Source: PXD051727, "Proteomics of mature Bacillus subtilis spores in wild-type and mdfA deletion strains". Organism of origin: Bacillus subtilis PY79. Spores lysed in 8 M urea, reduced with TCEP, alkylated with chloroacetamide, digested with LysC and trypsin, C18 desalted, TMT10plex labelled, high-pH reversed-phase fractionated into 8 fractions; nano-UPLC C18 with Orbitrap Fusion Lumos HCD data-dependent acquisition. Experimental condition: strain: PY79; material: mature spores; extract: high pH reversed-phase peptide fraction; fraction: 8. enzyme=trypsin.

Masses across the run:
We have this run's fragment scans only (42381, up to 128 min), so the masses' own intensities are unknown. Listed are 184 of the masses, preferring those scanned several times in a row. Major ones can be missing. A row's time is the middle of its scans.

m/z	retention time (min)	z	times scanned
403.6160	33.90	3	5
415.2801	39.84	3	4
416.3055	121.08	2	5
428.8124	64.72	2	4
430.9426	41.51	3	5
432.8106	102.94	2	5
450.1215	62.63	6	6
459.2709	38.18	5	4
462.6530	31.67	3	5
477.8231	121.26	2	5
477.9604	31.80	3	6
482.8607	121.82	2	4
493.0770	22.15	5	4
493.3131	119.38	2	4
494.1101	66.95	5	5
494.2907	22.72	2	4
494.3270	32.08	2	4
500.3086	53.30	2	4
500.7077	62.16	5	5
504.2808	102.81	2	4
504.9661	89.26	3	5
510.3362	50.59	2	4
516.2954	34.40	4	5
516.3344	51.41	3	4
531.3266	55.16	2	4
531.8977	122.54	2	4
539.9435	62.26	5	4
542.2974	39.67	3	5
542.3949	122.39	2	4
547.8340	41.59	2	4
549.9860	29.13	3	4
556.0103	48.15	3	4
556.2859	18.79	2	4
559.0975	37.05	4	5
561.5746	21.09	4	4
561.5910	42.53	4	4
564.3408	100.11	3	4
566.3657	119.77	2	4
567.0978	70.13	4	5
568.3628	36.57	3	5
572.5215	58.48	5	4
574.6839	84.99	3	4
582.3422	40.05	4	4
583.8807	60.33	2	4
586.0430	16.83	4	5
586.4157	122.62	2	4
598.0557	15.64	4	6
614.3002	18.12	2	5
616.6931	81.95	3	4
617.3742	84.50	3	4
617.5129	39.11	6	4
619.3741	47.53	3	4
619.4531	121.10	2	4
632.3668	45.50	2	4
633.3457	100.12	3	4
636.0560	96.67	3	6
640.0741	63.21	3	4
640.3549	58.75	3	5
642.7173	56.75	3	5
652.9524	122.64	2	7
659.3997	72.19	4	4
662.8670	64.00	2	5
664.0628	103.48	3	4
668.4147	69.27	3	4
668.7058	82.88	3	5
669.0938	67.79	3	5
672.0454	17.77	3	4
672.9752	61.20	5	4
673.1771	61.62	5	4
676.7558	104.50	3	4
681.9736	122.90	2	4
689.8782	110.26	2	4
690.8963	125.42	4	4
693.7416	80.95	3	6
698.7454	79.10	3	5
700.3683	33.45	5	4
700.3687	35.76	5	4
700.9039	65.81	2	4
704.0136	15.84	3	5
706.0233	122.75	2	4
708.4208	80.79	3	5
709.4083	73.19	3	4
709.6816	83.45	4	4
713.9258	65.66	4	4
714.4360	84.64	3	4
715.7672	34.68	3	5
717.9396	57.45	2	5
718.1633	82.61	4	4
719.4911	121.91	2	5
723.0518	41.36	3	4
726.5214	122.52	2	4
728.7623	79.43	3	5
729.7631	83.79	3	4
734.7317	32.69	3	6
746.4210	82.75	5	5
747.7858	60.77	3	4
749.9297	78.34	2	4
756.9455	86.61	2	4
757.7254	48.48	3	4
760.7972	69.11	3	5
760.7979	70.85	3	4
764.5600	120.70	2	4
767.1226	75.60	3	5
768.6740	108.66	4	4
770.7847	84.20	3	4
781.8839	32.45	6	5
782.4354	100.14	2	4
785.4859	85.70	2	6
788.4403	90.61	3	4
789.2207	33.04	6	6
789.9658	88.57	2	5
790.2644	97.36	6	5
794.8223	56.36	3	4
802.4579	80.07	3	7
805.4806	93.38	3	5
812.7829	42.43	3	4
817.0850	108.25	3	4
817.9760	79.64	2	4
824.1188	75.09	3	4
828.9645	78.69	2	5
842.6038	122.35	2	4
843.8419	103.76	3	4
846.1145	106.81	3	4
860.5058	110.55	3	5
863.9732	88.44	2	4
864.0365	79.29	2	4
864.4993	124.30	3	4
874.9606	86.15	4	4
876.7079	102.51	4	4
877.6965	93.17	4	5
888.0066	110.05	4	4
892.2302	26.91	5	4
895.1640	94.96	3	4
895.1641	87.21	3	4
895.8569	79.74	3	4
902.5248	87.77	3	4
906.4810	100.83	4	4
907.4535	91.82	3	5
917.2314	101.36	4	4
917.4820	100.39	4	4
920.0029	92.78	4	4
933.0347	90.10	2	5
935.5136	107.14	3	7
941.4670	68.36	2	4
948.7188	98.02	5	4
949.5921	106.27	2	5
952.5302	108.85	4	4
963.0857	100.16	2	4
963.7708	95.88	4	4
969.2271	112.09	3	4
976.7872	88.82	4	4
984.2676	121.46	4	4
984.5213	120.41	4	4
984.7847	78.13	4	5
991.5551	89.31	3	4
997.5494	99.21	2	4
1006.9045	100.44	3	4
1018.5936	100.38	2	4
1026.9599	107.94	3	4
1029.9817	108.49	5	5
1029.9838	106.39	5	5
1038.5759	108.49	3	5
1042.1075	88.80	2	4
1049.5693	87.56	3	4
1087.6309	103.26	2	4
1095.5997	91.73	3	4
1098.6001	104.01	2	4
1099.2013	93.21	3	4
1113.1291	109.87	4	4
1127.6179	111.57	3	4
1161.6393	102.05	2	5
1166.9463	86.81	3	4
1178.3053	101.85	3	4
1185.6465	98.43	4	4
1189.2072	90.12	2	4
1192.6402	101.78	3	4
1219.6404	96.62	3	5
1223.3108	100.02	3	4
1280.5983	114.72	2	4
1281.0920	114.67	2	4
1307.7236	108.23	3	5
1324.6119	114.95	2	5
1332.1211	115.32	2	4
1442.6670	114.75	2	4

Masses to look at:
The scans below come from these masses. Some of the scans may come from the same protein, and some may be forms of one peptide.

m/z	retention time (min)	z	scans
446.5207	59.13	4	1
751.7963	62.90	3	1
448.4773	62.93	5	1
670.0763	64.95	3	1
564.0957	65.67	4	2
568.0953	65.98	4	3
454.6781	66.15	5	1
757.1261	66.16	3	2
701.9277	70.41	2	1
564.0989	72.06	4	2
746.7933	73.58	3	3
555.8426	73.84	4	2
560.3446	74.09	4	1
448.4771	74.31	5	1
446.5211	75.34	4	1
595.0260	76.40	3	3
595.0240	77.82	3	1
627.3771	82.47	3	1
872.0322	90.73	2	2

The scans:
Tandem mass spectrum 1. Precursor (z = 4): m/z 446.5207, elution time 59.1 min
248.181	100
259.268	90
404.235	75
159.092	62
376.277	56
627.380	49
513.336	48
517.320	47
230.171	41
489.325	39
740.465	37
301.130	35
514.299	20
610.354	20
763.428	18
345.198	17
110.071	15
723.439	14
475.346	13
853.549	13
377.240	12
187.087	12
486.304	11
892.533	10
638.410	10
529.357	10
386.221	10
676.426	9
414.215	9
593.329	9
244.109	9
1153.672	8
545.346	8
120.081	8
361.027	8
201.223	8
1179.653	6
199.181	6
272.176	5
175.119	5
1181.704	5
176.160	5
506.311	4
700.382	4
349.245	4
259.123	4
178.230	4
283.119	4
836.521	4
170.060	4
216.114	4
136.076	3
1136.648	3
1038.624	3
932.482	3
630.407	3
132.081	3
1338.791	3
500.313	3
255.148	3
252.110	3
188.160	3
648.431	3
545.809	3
Peak identities: 110.071 is immonium H, 159.092 is immonium W, 216.114 is internal GW-CO, 230.171 is cleaved tag, 244.109 is internal GW, 252.110 is internal NH, 301.130 is internal GGW, 376.277 is y1, 386.221 is b2-H2O, 404.235 is b2, 414.215 is internal LGGW, 489.325 is a3, 513.336 is y2, 517.320 is b3, 610.354 is y3-NH3, 627.380 is y3, 630.407 is b4, 723.439 is y4-NH3, 740.465 is y4, 836.521 is y5-NH3, 853.549 is y5, 1136.648 is y8-NH3, 1153.672 is y8
First choice: (+229.16)-SSILGGWIINHK(+229.16)
Match confidence: 0.99
Source protein: Spore coat protein E (cotE, P14016)

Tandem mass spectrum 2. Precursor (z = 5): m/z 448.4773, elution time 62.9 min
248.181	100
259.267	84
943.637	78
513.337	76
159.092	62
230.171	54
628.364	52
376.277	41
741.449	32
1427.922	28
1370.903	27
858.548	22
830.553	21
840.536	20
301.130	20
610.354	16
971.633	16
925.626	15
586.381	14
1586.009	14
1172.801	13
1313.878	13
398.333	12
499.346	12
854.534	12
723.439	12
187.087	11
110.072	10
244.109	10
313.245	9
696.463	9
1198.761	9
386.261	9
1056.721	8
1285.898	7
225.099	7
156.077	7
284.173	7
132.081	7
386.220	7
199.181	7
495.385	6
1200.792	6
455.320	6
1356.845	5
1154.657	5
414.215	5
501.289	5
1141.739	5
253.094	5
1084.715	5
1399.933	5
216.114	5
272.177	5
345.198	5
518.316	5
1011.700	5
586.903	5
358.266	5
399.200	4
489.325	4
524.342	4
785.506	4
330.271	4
Peak identities: 110.072 is immonium H, 159.092 is immonium W, 230.171 is cleaved tag, 301.130 is internal GGW, 358.266 is y1-H2O, 376.277 is y1, 386.261 is b3 2+, 414.215 is internal LGGW, 513.337 is y2, 610.354 is y3-H2O, 628.364 is y3, 723.439 is y4-H2O, 741.449 is y4, 830.553 is a4, 840.536 is b4-H2O, 854.534 is y5, 858.548 is b4, 943.637 is a5, 971.633 is b5, 1056.721 is a6, 1084.715 is b6, 1141.739 is b7, 1154.657 is y8, 1198.761 is b8
First choice: (+229.16)-K(+229.16)PSSILGGWIIN(+0.98)HK(+229.16)
Match confidence: 0.99
Source protein: Spore coat protein E (cotE, P14016)

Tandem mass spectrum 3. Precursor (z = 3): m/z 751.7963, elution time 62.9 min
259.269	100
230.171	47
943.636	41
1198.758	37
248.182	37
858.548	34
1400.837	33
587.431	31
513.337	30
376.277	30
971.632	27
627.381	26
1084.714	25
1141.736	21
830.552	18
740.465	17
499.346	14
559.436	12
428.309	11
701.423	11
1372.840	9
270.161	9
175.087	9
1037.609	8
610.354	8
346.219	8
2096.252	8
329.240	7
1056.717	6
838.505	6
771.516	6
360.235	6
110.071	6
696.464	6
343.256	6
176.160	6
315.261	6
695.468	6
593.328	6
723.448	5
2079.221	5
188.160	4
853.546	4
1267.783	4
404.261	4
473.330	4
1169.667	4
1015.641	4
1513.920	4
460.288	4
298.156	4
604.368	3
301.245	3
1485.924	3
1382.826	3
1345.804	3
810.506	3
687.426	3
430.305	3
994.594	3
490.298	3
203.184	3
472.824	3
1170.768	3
Compared with scan 2, the neutral mass is about 15.02 Da heavier. Recurring here: that scan's b4, b5, b6, b7, b8, y1 and y2. Shifted by that mass: scan 2's y8 to 1169.667.
Peak identities: 110.071 is immonium H, 230.171 is cleaved tag, 376.277 is y1, 513.337 is y2, 559.436 is a1, 587.431 is b1, 610.354 is y3-NH3, 627.381 is y3, 740.465 is y4, 771.516 is b3, 830.552 is a4, 853.546 is y5, 858.548 is b4, 943.636 is a5, 971.632 is b5, 1056.717 is a6, 1084.714 is b6, 1141.736 is b7, 1169.667 is y8, 1170.768 is a8, 1198.758 is b8, 1372.840 is a9, 1382.826 is b9-H2O, 1400.837 is b9, 1485.924 is a10, 1513.920 is b10
First choice: (+229.16)-K(+229.16)PSSILGGW(+15.99)IINHK(+229.16)
Match confidence: 0.90
Source protein: Spore coat protein E (cotE, P14016)

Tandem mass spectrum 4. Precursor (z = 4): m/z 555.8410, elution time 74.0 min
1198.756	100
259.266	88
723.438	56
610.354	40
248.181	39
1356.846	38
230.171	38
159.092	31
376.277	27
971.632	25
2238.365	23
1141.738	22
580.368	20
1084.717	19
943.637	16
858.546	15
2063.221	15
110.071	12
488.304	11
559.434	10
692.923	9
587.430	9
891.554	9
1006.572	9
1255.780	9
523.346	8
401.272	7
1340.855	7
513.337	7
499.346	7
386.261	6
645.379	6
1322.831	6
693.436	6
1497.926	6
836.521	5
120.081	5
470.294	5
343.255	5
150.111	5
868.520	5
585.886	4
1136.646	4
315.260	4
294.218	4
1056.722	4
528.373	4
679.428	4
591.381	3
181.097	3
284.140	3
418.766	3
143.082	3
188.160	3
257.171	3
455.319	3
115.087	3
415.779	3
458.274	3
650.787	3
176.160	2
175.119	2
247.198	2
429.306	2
Relative to scan 2, the neutral mass is about 18.02 Da lighter. The peaks in common include scan 2's b3 2+, b4, b5, b6, b7, b8, y1 and y2. Moved by the same mass: scan 2's y3 to 610.354, y4 to 723.438, y5 to 836.521, y8 to 1136.646.
Peak identities: 110.071 is immonium H, 159.092 is immonium W, 230.171 is cleaved tag, 257.171 is y2 2+, 294.218 is b1 2+, 376.277 is y1, 386.261 is b3 2+, 418.766 is y5 2+, 513.337 is y2, 559.434 is a1, 587.430 is b1, 610.354 is y3, 692.923 is b9 2+, 723.438 is y4, 836.521 is y5, 858.546 is b4, 943.637 is a5, 971.632 is b5, 1056.722 is a6, 1084.717 is b6, 1136.646 is y8, 1141.738 is b7, 1198.756 is b8, 1497.926 is b10
First choice: (+229.16)-K(+229.16)PSSILGGWIIN(-17.03)HK(+229.16)
Match confidence: 0.75
Runners-up: other, 0.25
Source protein: Spore coat protein E (cotE, P14016), if the peptide is right

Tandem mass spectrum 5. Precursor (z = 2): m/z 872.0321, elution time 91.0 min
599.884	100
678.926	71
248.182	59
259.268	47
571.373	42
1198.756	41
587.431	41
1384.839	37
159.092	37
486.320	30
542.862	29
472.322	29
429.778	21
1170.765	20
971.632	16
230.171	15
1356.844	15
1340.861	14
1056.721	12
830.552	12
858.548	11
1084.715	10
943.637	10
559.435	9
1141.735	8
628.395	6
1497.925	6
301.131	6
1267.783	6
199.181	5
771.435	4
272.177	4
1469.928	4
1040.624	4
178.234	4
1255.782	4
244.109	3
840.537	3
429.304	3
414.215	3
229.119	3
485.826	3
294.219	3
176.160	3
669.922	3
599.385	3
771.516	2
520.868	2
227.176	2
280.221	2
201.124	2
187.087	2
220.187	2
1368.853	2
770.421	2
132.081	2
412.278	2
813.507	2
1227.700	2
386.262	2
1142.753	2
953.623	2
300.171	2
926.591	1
Relative to scan 2, this peptide measures about 495.30 Da lighter. Shared peaks include that scan's b4, b5, b6, b7 and b8.
Peak identities: 159.092 is immonium W, 199.181 is internal IL-CO, 201.124 is internal SI, 227.176 is internal IL, 229.119 is y2-NH3, 230.171 is cleaved tag, 244.109 is internal GW, 272.177 is internal WI-CO, 300.171 is internal WI, 301.131 is internal GGW, 414.215 is internal LGGW, 542.862 is b6 2+, 559.435 is a1, 571.373 is b7 2+, 587.431 is b1, 599.884 is b8 2+, 771.516 is b3, 830.552 is a4, 840.537 is b4-H2O, 858.548 is b4, 943.637 is a5, 953.623 is b5-H2O, 971.632 is b5, 1056.721 is a6, 1084.715 is b6, 1141.735 is b7, 1170.765 is a8, 1198.756 is b8, 1356.844 is a9, 1384.839 is b9, 1469.928 is a10, 1497.925 is b10
First choice: (+229.16)-K(+229.16)PSSILGGWIIN
Match confidence: 0.99
Source protein: Spore coat protein E (cotE, P14016)

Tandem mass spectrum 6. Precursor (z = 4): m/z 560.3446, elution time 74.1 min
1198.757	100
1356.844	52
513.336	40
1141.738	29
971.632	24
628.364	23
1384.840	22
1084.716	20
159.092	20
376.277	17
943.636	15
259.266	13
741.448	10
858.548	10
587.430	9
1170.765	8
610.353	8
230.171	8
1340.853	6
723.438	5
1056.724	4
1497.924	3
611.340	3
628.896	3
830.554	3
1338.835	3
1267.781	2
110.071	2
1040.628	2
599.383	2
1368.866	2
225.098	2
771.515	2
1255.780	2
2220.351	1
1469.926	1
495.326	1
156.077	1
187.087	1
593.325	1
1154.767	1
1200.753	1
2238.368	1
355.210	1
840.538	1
Same neutral mass as scan 2, in a different charge state, but 11 min later. Recurring here: scan 2's b5, b6, b7, b8, y1, y2, y3 and y4.
Peak identities: 110.071 is immonium H, 159.092 is immonium W, 230.171 is cleaved tag, 376.277 is y1, 495.326 is y2-H2O, 513.336 is y2, 587.430 is b1, 610.353 is y3-H2O, 611.340 is y3-NH3, 628.364 is y3, 723.438 is y4-H2O, 741.448 is y4, 771.515 is b3, 830.554 is a4, 840.538 is b4-H2O, 858.548 is b4, 943.636 is a5, 971.632 is b5, 1056.724 is a6, 1084.716 is b6, 1141.738 is b7, 1170.765 is a8, 1198.757 is b8, 1356.844 is a9, 1384.840 is b9, 1469.926 is a10, 1497.924 is b10, 2238.368 is precursor
First choice: (+229.16)-K(+229.16)PSSILGGWIIN(+0.98)HK(+229.16)
Match confidence: 0.99
Source protein: Spore coat protein E (cotE, P14016)

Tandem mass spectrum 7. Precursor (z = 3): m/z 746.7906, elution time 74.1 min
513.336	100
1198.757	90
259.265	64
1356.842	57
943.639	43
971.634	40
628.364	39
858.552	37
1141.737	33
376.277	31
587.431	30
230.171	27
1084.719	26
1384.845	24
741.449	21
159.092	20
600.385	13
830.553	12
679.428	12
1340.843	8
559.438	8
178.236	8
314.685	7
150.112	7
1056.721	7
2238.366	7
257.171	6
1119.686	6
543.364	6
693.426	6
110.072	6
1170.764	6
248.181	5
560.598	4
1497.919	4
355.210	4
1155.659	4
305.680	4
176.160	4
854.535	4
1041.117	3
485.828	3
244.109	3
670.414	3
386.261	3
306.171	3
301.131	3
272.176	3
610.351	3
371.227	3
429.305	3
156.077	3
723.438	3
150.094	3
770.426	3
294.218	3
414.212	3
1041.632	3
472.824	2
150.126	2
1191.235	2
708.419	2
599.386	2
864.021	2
Same neutral mass as scan 2, in a different charge state, but 11 min later. The peaks in common include that scan's b6, b7, b8, y1, y2, y3, y4 and y5.
Peak identities: 110.072 is immonium H, 159.092 is immonium W, 230.171 is cleaved tag, 244.109 is internal GW, 257.171 is y2 2+, 294.218 is b1 2+, 301.131 is internal GGW, 306.171 is y3-NH3 2+, 314.685 is y3 2+, 371.227 is y4 2+, 376.277 is y1, 386.261 is b3 2+, 414.212 is internal LGGW, 513.336 is y2, 559.438 is a1, 587.431 is b1, 610.351 is y3-H2O, 628.364 is y3, 723.438 is y4-H2O, 741.449 is y4, 830.553 is a4, 854.535 is y5, 858.552 is b4, 943.639 is a5, 971.634 is b5, 1056.721 is a6, 1084.719 is b6, 1119.686 is precursor 2+, 1141.737 is b7, 1170.764 is a8, 1198.757 is b8, 1356.842 is a9, 1384.845 is b9, 1497.919 is b10, 2238.366 is precursor
First choice: (+229.16)-K(+229.16)PSSILGGWIIN(+0.98)HK(+229.16)
Match confidence: 0.99
Source protein: Spore coat protein E (cotE, P14016)

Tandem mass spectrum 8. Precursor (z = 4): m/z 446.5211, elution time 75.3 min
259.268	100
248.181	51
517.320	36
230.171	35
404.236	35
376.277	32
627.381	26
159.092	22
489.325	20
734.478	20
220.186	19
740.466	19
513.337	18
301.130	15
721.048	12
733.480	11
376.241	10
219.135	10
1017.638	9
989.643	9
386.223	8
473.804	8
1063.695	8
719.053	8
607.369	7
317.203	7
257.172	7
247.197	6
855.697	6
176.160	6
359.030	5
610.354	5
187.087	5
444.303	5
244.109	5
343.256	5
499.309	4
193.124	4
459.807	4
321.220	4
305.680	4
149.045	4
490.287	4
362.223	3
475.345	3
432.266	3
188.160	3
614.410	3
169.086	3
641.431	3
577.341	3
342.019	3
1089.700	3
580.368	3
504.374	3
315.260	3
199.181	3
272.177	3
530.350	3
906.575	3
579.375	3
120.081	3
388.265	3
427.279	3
The same precursor as scan 1, but 16 min later. The peaks in common include that scan's b2, b3, y1, y2, y3 and y4.
Peak identities: 159.092 is immonium W, 230.171 is cleaved tag, 257.172 is y2 2+, 301.130 is internal GGW, 305.680 is y3-NH3 2+, 317.203 is b1, 362.223 is y4-NH3 2+, 376.241 is a2, 376.277 is y1, 386.223 is b2-H2O, 404.236 is b2, 427.279 is y5 2+, 489.325 is a3, 499.309 is b3-H2O, 513.337 is y2, 517.320 is b3, 577.341 is y8 2+, 610.354 is y3-NH3, 627.381 is y3, 740.466 is y4
First choice: (+229.16)-SSILGGWIINHK(+229.16)
Match confidence: 0.99
Source protein: Spore coat protein E (cotE, P14016)

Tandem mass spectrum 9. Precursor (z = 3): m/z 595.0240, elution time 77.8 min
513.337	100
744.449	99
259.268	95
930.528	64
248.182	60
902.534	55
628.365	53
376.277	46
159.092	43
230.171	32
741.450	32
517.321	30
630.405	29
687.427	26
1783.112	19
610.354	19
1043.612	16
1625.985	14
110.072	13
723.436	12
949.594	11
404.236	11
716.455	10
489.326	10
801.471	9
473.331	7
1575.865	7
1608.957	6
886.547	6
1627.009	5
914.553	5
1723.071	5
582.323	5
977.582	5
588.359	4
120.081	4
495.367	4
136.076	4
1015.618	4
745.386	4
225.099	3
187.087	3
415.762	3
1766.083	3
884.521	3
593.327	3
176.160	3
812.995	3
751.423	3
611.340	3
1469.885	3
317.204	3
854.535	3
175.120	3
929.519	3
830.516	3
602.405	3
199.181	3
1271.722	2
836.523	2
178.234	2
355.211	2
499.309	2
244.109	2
The same neutral mass as scan 1, at another charge, but 19 min later. Recurring here: that scan's b2, b3, b4, y1 and y2.
Peak identities: 110.072 is immonium H, 159.092 is immonium W, 230.171 is cleaved tag, 244.109 is internal GW, 317.204 is b1, 376.277 is y1, 404.236 is b2, 489.326 is a3, 499.309 is b3-H2O, 513.337 is y2, 517.321 is b3, 610.354 is y3-NH3, 630.405 is b4, 687.427 is b5, 716.455 is a6, 723.436 is y4-NH3, 744.449 is b6, 836.523 is y5-NH3, 902.534 is a7, 930.528 is b7, 1015.618 is a8, 1043.612 is b8
First choice: (+229.16)-SSILGGWIINHK(+229.16)
Match confidence: 0.99
Source protein: Spore coat protein E (cotE, P14016)

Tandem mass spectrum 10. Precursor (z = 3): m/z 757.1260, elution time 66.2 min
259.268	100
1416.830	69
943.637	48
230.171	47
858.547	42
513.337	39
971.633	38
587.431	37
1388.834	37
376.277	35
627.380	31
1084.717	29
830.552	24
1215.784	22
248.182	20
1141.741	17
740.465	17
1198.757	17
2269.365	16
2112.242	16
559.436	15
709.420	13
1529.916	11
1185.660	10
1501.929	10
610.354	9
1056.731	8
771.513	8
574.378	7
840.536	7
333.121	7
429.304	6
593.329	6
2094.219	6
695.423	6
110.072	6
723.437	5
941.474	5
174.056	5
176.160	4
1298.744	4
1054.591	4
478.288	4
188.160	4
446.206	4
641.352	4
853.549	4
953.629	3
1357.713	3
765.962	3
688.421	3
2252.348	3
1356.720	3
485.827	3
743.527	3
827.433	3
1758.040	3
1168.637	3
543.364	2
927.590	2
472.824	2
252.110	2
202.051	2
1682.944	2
Relative to scan 3, this peptide measures about 15.99 Da heavier. Recurring here: that scan's b6, b7, b8, y1, y2, y3, y4 and y5. Moved by the same mass: scan 3's b9 to 1416.830, b10 to 1529.916, y8 to 1185.660.
Peak identities: 110.072 is immonium H, 230.171 is cleaved tag, 252.110 is internal NH, 333.121 is internal GGW(+31.99), 376.277 is y1, 446.206 is internal LGGW(+31.99), 513.337 is y2, 559.436 is a1, 587.431 is b1, 593.329 is y8 2+, 610.354 is y3-NH3, 627.380 is y3, 723.437 is y4-NH3, 740.465 is y4, 743.527 is a3, 771.513 is b3, 830.552 is a4, 840.536 is b4-H2O, 853.549 is y5, 858.547 is b4, 943.637 is a5, 953.629 is b5-H2O, 971.633 is b5, 1054.591 is y6-NH3, 1084.717 is b6, 1141.741 is b7, 1168.637 is y8-NH3, 1185.660 is y8, 1198.757 is b8, 1298.744 is y9, 1388.834 is a9, 1416.830 is b9, 1501.929 is a10, 1529.916 is b10, 1682.944 is y13, 2269.365 is precursor
First choice: (+229.16)-K(+229.16)PSSILGGW(+31.99)IINHK(+229.16)
Match confidence: 0.90
Source protein: Spore coat protein E (cotE, P14016)

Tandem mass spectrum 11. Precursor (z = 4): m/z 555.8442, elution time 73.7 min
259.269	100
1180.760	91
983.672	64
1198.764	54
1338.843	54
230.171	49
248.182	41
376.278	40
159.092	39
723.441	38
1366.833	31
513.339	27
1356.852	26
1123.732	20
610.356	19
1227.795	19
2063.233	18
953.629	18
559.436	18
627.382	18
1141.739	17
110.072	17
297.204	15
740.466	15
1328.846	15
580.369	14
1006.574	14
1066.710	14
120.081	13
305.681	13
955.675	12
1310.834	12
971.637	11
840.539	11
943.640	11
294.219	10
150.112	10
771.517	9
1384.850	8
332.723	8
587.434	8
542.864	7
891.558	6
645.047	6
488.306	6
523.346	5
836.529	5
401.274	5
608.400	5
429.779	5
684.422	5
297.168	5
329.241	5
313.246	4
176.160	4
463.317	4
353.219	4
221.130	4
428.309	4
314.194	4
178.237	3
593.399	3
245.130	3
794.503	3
Peak identities: no ion series assigned
First choice: no confident match

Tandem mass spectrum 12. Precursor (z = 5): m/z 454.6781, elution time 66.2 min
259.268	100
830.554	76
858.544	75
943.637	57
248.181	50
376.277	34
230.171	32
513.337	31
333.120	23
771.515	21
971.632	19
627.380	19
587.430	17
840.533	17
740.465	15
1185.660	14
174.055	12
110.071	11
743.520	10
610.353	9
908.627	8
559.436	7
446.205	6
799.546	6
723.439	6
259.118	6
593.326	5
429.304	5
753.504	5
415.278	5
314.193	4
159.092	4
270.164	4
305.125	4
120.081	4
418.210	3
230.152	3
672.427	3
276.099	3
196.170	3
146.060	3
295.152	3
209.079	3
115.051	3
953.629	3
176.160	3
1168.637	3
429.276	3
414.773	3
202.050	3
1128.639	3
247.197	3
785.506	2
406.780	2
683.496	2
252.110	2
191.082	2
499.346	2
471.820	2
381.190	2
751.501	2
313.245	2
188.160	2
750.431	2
Same neutral mass as scan 10, at another charge and at about the same time. The peaks in common include scan 10's b3, b4, b5, y1, y2, y3, y4 and y8.
Peak identities: 110.071 is immonium H, 115.051 is internal GG, 159.092 is immonium W, 230.171 is cleaved tag, 252.110 is internal NH, 276.099 is internal GW(+31.99), 314.193 is y3 2+, 333.120 is internal GGW(+31.99), 376.277 is y1, 446.205 is internal LGGW(+31.99), 513.337 is y2, 559.436 is a1, 587.430 is b1, 610.353 is y3-NH3, 627.380 is y3, 723.439 is y4-NH3, 740.465 is y4, 743.520 is a3, 753.504 is b3-H2O, 771.515 is b3, 830.554 is a4, 840.533 is b4-H2O, 858.544 is b4, 943.637 is a5, 953.629 is b5-H2O, 971.632 is b5, 1128.639 is y7, 1168.637 is y8-NH3, 1185.660 is y8
First choice: (+229.16)-K(+229.16)PSSILGGW(+31.99)IINHK(+229.16)
Match confidence: 0.85
Runners-up: other, 0.15
Source protein: Spore coat protein E (cotE, P14016)

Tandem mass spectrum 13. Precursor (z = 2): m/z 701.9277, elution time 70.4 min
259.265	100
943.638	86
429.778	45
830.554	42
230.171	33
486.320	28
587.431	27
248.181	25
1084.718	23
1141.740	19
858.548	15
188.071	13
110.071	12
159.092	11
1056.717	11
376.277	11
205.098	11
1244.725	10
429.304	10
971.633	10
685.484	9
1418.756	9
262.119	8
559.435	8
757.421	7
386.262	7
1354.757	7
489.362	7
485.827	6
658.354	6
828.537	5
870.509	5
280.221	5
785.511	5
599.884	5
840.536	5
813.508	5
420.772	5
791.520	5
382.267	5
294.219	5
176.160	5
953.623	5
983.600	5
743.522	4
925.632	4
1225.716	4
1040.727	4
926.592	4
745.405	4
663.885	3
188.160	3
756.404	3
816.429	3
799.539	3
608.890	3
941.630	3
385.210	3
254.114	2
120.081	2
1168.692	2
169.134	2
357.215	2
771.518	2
Compared with scan 5, the neutral mass is about 340.21 Da lighter. The peaks in common include that scan's b1, b3, b4, b5, b6, b7 and b8 2+.
Peak identities: 159.092 is immonium W, 205.098 is y1, 230.171 is cleaved tag, 262.119 is y2, 385.210 is internal PSSI, 420.772 is b4-H2O 2+, 429.778 is b4 2+, 486.320 is b5 2+, 559.435 is a1, 587.431 is b1, 599.884 is b8 2+, 743.522 is a3, 771.518 is b3, 816.429 is y8, 830.554 is a4, 840.536 is b4-H2O, 858.548 is b4, 943.638 is a5, 953.623 is b5-H2O, 971.633 is b5, 1056.717 is a6, 1084.718 is b6, 1141.740 is b7
First choice: (+229.16)-K(+229.16)PSSILGGW
Match confidence: 0.99
Source protein: Spore coat protein E (cotE, P14016)

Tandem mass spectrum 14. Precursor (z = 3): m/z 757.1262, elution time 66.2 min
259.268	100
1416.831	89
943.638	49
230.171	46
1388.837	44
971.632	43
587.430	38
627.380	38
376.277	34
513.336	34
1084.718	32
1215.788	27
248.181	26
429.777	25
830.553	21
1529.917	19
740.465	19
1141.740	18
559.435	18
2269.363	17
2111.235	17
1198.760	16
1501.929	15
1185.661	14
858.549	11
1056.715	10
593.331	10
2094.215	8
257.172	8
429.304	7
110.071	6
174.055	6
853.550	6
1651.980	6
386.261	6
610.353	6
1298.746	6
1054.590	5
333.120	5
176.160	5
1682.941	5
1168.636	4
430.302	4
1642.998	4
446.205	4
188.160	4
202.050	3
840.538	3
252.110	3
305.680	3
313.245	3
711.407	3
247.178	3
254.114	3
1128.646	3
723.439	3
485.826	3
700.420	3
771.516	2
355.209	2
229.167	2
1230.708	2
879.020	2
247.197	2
Same precursor as scan 10 and at about the same time. Shared peaks include scan 10's y2, y3, y4, y5, y8, y8 2+, y9 and y13.
Peak identities: 110.071 is immonium H, 230.171 is cleaved tag, 252.110 is internal NH, 257.172 is y2 2+, 305.680 is y3-NH3 2+, 333.120 is internal GGW(+31.99), 376.277 is y1, 386.261 is b3 2+, 429.777 is b4 2+, 446.205 is internal LGGW(+31.99), 513.336 is y2, 559.435 is a1, 587.430 is b1, 593.331 is y8 2+, 610.353 is y3-NH3, 627.380 is y3, 723.439 is y4-NH3, 740.465 is y4, 771.516 is b3, 830.553 is a4, 840.538 is b4-H2O, 853.550 is y5, 858.549 is b4, 879.020 is b12 2+, 943.638 is a5, 971.632 is b5, 1054.590 is y6-NH3, 1056.715 is a6, 1084.718 is b6, 1128.646 is y7, 1141.740 is b7, 1168.636 is y8-NH3, 1185.661 is y8, 1198.760 is b8, 1298.746 is y9, 1388.837 is a9, 1416.831 is b9, 1501.929 is a10, 1529.917 is b10, 1642.998 is b11, 1682.941 is y13, 2269.363 is precursor
First choice: (+229.16)-K(+229.16)PSSILGGW(+31.99)IINHK(+229.16)
Match confidence: 0.90
Source protein: Spore coat protein E (cotE, P14016)

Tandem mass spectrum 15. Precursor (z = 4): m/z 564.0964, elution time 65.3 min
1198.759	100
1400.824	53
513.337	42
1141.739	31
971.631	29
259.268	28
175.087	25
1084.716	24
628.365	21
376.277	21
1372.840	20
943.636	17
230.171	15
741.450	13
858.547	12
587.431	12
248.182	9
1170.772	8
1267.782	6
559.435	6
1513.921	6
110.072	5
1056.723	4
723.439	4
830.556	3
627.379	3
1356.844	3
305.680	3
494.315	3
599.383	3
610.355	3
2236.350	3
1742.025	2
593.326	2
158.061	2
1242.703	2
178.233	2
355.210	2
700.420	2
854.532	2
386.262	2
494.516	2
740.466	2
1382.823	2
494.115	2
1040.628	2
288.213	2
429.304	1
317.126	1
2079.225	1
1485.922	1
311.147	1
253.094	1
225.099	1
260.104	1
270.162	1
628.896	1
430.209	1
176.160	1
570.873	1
The same neutral mass as scan 3, in a different charge state, but 2 min later. Recurring here: scan 3's b7, b8, b9, b10, y1, y2, y3 and y4.
Peak identities: 110.072 is immonium H, 230.171 is cleaved tag, 260.104 is internal GW(+15.99), 305.680 is y3-NH3 2+, 317.126 is internal GGW(+15.99), 376.277 is y1, 386.262 is b3 2+, 430.209 is internal LGGW(+15.99), 513.337 is y2, 559.435 is a1, 587.431 is b1, 610.355 is y3-NH3, 627.379 is y3, 723.439 is y4-NH3, 740.466 is y4, 830.556 is a4, 858.547 is b4, 943.636 is a5, 971.631 is b5, 1056.723 is a6, 1084.716 is b6, 1141.739 is b7, 1170.772 is a8, 1198.759 is b8, 1372.840 is a9, 1382.823 is b9-H2O, 1400.824 is b9, 1485.922 is a10, 1513.921 is b10
First choice: (+229.16)-K(+229.16)PSSILGGW(+15.99)IINHK(+229.16)
Match confidence: 0.90
Source protein: Spore coat protein E (cotE, P14016)

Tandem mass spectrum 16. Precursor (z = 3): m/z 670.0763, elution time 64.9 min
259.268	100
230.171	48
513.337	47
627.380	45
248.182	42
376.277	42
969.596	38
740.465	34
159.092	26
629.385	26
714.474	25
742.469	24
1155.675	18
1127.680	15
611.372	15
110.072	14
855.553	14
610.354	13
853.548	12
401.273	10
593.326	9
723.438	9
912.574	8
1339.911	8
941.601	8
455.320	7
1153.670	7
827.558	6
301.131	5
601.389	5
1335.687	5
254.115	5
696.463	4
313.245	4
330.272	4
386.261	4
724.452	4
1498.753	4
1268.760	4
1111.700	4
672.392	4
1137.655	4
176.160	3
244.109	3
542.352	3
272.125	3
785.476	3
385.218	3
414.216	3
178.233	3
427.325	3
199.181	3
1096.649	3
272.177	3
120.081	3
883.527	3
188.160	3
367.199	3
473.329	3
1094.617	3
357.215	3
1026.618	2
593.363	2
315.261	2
Against scan 8, the neutral mass is about 225.15 Da heavier. Recurring here: scan 8's y1, y2, y3 and y4. Moved by the same mass: scan 8's b1 to 542.352 (b3 here), b2 to 629.385 (b4 here), b3 to 742.469 (b5 here).
Peak identities: 110.072 is immonium H, 159.092 is immonium W, 230.171 is cleaved tag, 244.109 is internal GW, 254.115 is internal PSS-H2O, 272.125 is internal PSS, 301.131 is internal GGW, 330.272 is a1, 376.277 is y1, 414.216 is internal LGGW, 427.325 is a2, 455.320 is b2, 513.337 is y2, 542.352 is b3, 601.389 is a4, 610.354 is y3-NH3, 611.372 is b4-H2O, 627.380 is y3, 629.385 is b4, 714.474 is a5, 723.438 is y4-NH3, 724.452 is b5-H2O, 740.465 is y4, 742.469 is b5, 827.558 is a6, 853.548 is y5, 855.553 is b6, 912.574 is b7, 941.601 is a8, 969.596 is b8, 1096.649 is y7, 1127.680 is a9, 1153.670 is y8, 1155.675 is b9, 1268.760 is b10
First choice: K(+229.16)PSSILGGWIINHK(+229.16)
Match confidence: 0.90
Runners-up: (+229.16)-KPSSILGGWIINHK(+229.16), 0.05
Positional isomers that this scan does not fully resolve.
Source protein: Spore coat protein E (cotE, P14016)

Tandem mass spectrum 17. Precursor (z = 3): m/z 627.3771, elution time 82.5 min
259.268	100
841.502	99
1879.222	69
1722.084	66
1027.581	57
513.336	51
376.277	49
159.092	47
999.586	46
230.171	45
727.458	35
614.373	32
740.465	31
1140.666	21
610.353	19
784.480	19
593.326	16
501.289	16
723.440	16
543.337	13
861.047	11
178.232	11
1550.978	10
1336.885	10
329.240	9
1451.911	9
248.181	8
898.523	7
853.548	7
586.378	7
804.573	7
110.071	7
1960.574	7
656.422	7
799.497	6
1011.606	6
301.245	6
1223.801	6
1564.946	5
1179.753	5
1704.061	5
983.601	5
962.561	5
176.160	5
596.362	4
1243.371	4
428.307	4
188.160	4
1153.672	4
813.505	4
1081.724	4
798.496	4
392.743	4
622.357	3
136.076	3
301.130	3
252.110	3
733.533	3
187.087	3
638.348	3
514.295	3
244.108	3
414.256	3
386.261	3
Against scan 8, the neutral mass is about 97.05 Da heavier. The peaks in common include scan 8's y1, y2 and y4. Shifted by that mass: that scan's b1 to 414.256 (b2 here), b2 to 501.289 (b3 here), b3 to 614.373 (b4 here).
Peak identities: 110.071 is immonium H, 159.092 is immonium W, 230.171 is cleaved tag, 244.108 is internal GW, 252.110 is internal NH, 301.130 is internal GGW, 376.277 is y1, 386.261 is a2, 414.256 is b2, 501.289 is b3, 513.336 is y2, 586.378 is a4, 596.362 is b4-H2O, 610.353 is y3-NH3, 614.373 is b4, 723.440 is y4-NH3, 727.458 is b5, 740.465 is y4, 784.480 is b6, 813.505 is a7, 841.502 is b7, 853.548 is y5, 999.586 is a8, 1027.581 is b8, 1140.666 is b9, 1153.672 is y8
First choice: (+229.16)-PSSILGGWIINHK(+229.16)
Match confidence: 0.99
Source protein: Spore coat protein E (cotE, P14016)

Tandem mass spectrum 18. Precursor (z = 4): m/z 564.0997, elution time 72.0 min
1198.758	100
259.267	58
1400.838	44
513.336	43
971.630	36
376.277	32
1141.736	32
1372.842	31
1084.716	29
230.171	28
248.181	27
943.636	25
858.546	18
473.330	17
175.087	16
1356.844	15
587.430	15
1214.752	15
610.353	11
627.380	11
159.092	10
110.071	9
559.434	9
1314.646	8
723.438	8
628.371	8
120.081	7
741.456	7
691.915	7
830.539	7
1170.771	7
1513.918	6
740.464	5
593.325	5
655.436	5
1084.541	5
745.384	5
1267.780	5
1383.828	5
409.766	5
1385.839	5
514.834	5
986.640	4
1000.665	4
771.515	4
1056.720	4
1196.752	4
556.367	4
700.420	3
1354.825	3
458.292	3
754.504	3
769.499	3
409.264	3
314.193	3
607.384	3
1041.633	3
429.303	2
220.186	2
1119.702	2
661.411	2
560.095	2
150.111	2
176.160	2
The same neutral mass as scan 3, at another charge, but 9 min later. Recurring here: that scan's b7, b8, b9, b10, y1, y2, y3 and y4.
Peak identities: 110.071 is immonium H, 159.092 is immonium W, 230.171 is cleaved tag, 314.193 is y3 2+, 376.277 is y1, 513.336 is y2, 559.434 is a1, 587.430 is b1, 610.353 is y3-NH3, 627.380 is y3, 691.915 is b9-H2O 2+, 723.438 is y4-NH3, 740.464 is y4, 771.515 is b3, 858.546 is b4, 943.636 is a5, 971.630 is b5, 1056.720 is a6, 1084.716 is b6, 1141.736 is b7, 1170.771 is a8, 1198.758 is b8, 1372.842 is a9, 1400.838 is b9, 1513.918 is b10
First choice: (+229.16)-K(+229.16)PSSILGGW(+15.99)IINHK(+229.16)
Match confidence: 0.70
Runners-up: other, 0.30
Source protein: Spore coat protein E (cotE, P14016), if the peptide is right

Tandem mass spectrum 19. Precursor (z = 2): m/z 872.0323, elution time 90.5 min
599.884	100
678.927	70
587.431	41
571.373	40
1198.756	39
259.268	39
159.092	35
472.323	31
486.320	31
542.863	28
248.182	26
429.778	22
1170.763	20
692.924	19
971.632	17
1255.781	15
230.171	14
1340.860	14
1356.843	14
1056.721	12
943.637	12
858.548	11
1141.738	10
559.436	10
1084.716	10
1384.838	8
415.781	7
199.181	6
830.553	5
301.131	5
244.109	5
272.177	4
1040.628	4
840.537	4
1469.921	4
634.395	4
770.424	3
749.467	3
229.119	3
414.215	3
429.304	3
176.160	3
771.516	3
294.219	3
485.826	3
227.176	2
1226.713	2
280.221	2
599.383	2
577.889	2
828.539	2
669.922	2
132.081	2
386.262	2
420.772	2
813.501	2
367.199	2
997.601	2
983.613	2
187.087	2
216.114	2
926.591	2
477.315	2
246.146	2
The same precursor as scan 5. Recurring here: scan 5's b5, b6, b6 2+, b7, b7 2+, b8, b8 2+ and b9.
Peak identities: 159.092 is immonium W, 199.181 is internal IL-CO, 216.114 is internal GW-CO, 227.176 is internal IL, 229.119 is y2-NH3, 230.171 is cleaved tag, 244.109 is internal GW, 246.146 is y2, 301.131 is internal GGW, 414.215 is internal LGGW, 542.863 is b6 2+, 559.436 is a1, 571.373 is b7 2+, 587.431 is b1, 599.884 is b8 2+, 692.924 is b9 2+, 749.467 is b10 2+, 771.516 is b3, 830.553 is a4, 840.537 is b4-H2O, 858.548 is b4, 943.637 is a5, 971.632 is b5, 1056.721 is a6, 1084.716 is b6, 1141.738 is b7, 1170.763 is a8, 1198.756 is b8, 1356.843 is a9, 1384.838 is b9
First choice: (+229.16)-K(+229.16)PSSILGGWIIN
Match confidence: 0.99
Source protein: Spore coat protein E (cotE, P14016)

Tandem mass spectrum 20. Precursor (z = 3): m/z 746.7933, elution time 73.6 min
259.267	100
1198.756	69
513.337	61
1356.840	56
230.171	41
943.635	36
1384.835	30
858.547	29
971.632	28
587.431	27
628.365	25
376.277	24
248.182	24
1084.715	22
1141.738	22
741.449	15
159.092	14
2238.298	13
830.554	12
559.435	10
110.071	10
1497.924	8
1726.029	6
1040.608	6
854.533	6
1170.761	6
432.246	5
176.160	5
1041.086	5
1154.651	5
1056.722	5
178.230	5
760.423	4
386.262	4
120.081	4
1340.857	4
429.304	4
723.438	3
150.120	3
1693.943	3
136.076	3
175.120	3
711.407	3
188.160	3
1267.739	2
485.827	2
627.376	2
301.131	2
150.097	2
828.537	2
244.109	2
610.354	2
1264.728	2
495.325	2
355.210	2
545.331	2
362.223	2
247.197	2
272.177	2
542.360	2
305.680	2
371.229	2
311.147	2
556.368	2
The same neutral mass as scan 2, in a different charge state, but 11 min later. The peaks in common include scan 2's b7, b8, y1, y2, y3, y4, y5 and y8.
Peak identities: 110.071 is immonium H, 159.092 is immonium W, 230.171 is cleaved tag, 244.109 is internal GW, 301.131 is internal GGW, 371.229 is y4 2+, 376.277 is y1, 386.262 is b3 2+, 495.325 is y2-H2O, 513.337 is y2, 559.435 is a1, 587.431 is b1, 610.354 is y3-H2O, 628.365 is y3, 723.438 is y4-H2O, 741.449 is y4, 830.554 is a4, 854.533 is y5, 858.547 is b4, 943.635 is a5, 971.632 is b5, 1040.608 is y6, 1056.722 is a6, 1084.715 is b6, 1141.738 is b7, 1154.651 is y8, 1170.761 is a8, 1198.756 is b8, 1267.739 is y9, 1356.840 is a9, 1384.835 is b9, 1497.924 is b10, 1726.029 is b12
First choice: (+229.16)-K(+229.16)PSSILGGWIIN(+0.98)HK(+229.16)
Match confidence: 0.99
Source protein: Spore coat protein E (cotE, P14016)

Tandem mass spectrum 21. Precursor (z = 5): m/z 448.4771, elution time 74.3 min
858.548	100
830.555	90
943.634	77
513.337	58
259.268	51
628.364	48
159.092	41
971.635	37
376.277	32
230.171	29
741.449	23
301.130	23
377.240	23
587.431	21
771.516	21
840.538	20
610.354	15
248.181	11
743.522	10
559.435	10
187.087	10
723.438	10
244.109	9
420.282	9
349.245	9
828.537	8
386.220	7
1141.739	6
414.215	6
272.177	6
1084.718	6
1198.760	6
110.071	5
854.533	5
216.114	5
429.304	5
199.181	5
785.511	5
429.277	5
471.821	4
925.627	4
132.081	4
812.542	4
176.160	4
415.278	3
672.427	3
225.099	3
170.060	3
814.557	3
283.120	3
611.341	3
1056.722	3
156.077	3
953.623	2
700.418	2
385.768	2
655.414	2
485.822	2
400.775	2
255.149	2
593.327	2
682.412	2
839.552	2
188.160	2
The same neutral mass as scan 6, at another charge and at about the same time. The peaks in common include that scan's b5, b6, b7, b8, y1, y2, y3 and y4.
Peak identities: 110.071 is immonium H, 159.092 is immonium W, 216.114 is internal GW-CO, 230.171 is cleaved tag, 244.109 is internal GW, 301.130 is internal GGW, 376.277 is y1, 414.215 is internal LGGW, 513.337 is y2, 559.435 is a1, 587.431 is b1, 610.354 is y3-H2O, 611.341 is y3-NH3, 628.364 is y3, 723.438 is y4-H2O, 741.449 is y4, 743.522 is a3, 771.516 is b3, 830.555 is a4, 840.538 is b4-H2O, 854.533 is y5, 858.548 is b4, 943.634 is a5, 953.623 is b5-H2O, 971.635 is b5, 1056.722 is a6, 1084.718 is b6, 1141.739 is b7, 1198.760 is b8
First choice: (+229.16)-K(+229.16)PSSILGGWIIN(+0.98)HK(+229.16)
Match confidence: 0.99
Source protein: Spore coat protein E (cotE, P14016)

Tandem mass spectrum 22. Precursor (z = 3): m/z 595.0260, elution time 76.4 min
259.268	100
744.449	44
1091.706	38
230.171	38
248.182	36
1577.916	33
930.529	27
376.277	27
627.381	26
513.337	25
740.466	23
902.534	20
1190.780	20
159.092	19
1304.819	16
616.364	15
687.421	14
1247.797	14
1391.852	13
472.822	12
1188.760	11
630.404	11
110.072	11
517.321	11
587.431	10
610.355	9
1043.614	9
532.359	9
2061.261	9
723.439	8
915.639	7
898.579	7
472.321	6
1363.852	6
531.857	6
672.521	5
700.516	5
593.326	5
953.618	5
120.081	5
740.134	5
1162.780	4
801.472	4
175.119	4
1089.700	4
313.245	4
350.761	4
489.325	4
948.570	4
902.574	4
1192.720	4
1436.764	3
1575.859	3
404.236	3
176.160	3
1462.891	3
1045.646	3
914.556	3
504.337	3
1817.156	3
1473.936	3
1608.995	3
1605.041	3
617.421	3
The same neutral mass as scan 8, in a different charge state. Shared peaks include scan 8's b2, b3, y1, y2, y3 and y4.
Peak identities: 110.072 is immonium H, 159.092 is immonium W, 230.171 is cleaved tag, 376.277 is y1, 404.236 is b2, 489.325 is a3, 513.337 is y2, 517.321 is b3, 610.355 is y3-NH3, 627.381 is y3, 630.404 is b4, 687.421 is b5, 723.439 is y4-NH3, 740.466 is y4, 744.449 is b6, 902.534 is a7, 930.529 is b7, 1043.614 is b8
First choice: (+229.16)-SSILGGWIINHK(+229.16)
Match confidence: 0.99
Source protein: Spore coat protein E (cotE, P14016)

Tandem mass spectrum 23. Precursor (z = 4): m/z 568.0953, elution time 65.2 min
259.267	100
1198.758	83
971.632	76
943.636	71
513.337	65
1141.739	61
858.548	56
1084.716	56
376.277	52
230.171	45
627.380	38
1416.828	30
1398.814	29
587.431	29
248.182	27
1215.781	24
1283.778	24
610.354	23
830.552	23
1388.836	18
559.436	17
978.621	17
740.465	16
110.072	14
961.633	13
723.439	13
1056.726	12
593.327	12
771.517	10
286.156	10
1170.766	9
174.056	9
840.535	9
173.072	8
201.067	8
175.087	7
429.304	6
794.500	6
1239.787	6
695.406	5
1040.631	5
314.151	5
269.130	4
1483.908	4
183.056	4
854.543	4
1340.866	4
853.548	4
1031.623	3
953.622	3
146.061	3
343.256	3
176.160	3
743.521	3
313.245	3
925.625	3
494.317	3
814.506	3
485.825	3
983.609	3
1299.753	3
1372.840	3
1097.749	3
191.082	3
Same neutral mass as scan 12, at another charge. The peaks in common include that scan's b1, b3, b4, b5, y1, y2, y3 and y4.
Peak identities: 110.072 is immonium H, 230.171 is cleaved tag, 376.277 is y1, 513.337 is y2, 559.436 is a1, 587.431 is b1, 610.354 is y3-NH3, 627.380 is y3, 723.439 is y4-NH3, 740.465 is y4, 743.521 is a3, 771.517 is b3, 830.552 is a4, 840.535 is b4-H2O, 853.548 is y5, 858.548 is b4, 943.636 is a5, 953.622 is b5-H2O, 971.632 is b5, 1056.726 is a6, 1084.716 is b6, 1141.739 is b7, 1170.766 is a8, 1198.758 is b8, 1388.836 is a9, 1398.814 is b9-H2O, 1416.828 is b9
First choice: (+229.16)-K(+229.16)PSSILGGW(+31.99)IINHK(+229.16)
Match confidence: 0.90
Source protein: Spore coat protein E (cotE, P14016)

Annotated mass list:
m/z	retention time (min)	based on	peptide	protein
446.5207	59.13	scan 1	(+229.16)-SSILGGWIINHK(+229.16)	cotE
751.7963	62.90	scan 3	(+229.16)-K(+229.16)PSSILGGW(+15.99)IINHK(+229.16)	cotE
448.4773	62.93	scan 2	(+229.16)-K(+229.16)PSSILGGWIIN(+0.98)HK(+229.16)	cotE
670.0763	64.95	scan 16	K(+229.16)PSSILGGWIINHK(+229.16) (site uncertain)	cotE
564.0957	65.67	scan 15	(+229.16)-K(+229.16)PSSILGGW(+15.99)IINHK(+229.16)	cotE
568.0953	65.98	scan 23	(+229.16)-K(+229.16)PSSILGGW(+31.99)IINHK(+229.16)	cotE
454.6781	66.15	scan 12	(+229.16)-K(+229.16)PSSILGGW(+31.99)IINHK(+229.16)	cotE
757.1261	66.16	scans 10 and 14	(+229.16)-K(+229.16)PSSILGGW(+31.99)IINHK(+229.16)	cotE
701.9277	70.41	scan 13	(+229.16)-K(+229.16)PSSILGGW	cotE
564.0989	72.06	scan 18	(+229.16)-K(+229.16)PSSILGGW(+15.99)IINHK(+229.16) (uncertain)	cotE, if the peptide is right
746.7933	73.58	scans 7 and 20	(+229.16)-K(+229.16)PSSILGGWIIN(+0.98)HK(+229.16)	cotE
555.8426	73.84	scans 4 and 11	(+229.16)-K(+229.16)PSSILGGWIIN(-17.03)HK(+229.16) (uncertain)	cotE, if the peptide is right
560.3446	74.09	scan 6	(+229.16)-K(+229.16)PSSILGGWIIN(+0.98)HK(+229.16)	cotE
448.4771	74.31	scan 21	(+229.16)-K(+229.16)PSSILGGWIIN(+0.98)HK(+229.16)	cotE
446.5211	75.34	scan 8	(+229.16)-SSILGGWIINHK(+229.16)	cotE
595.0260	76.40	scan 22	(+229.16)-SSILGGWIINHK(+229.16)	cotE
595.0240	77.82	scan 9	(+229.16)-SSILGGWIINHK(+229.16)	cotE
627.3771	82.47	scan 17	(+229.16)-PSSILGGWIINHK(+229.16)	cotE
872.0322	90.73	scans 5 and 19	(+229.16)-K(+229.16)PSSILGGWIIN	cotE

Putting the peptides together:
- Scans 1, 2, 3, 5, 6, 7, 8, 9, 10, 12, 13, 14, 15, 16, 17, 19, 20, 21, 22 and 23: 5 peptides of Spore coat protein E (cotE, P14016). These scans cover residues 31-44 of its 181 residues. Scans 4 and 18 may belong here too.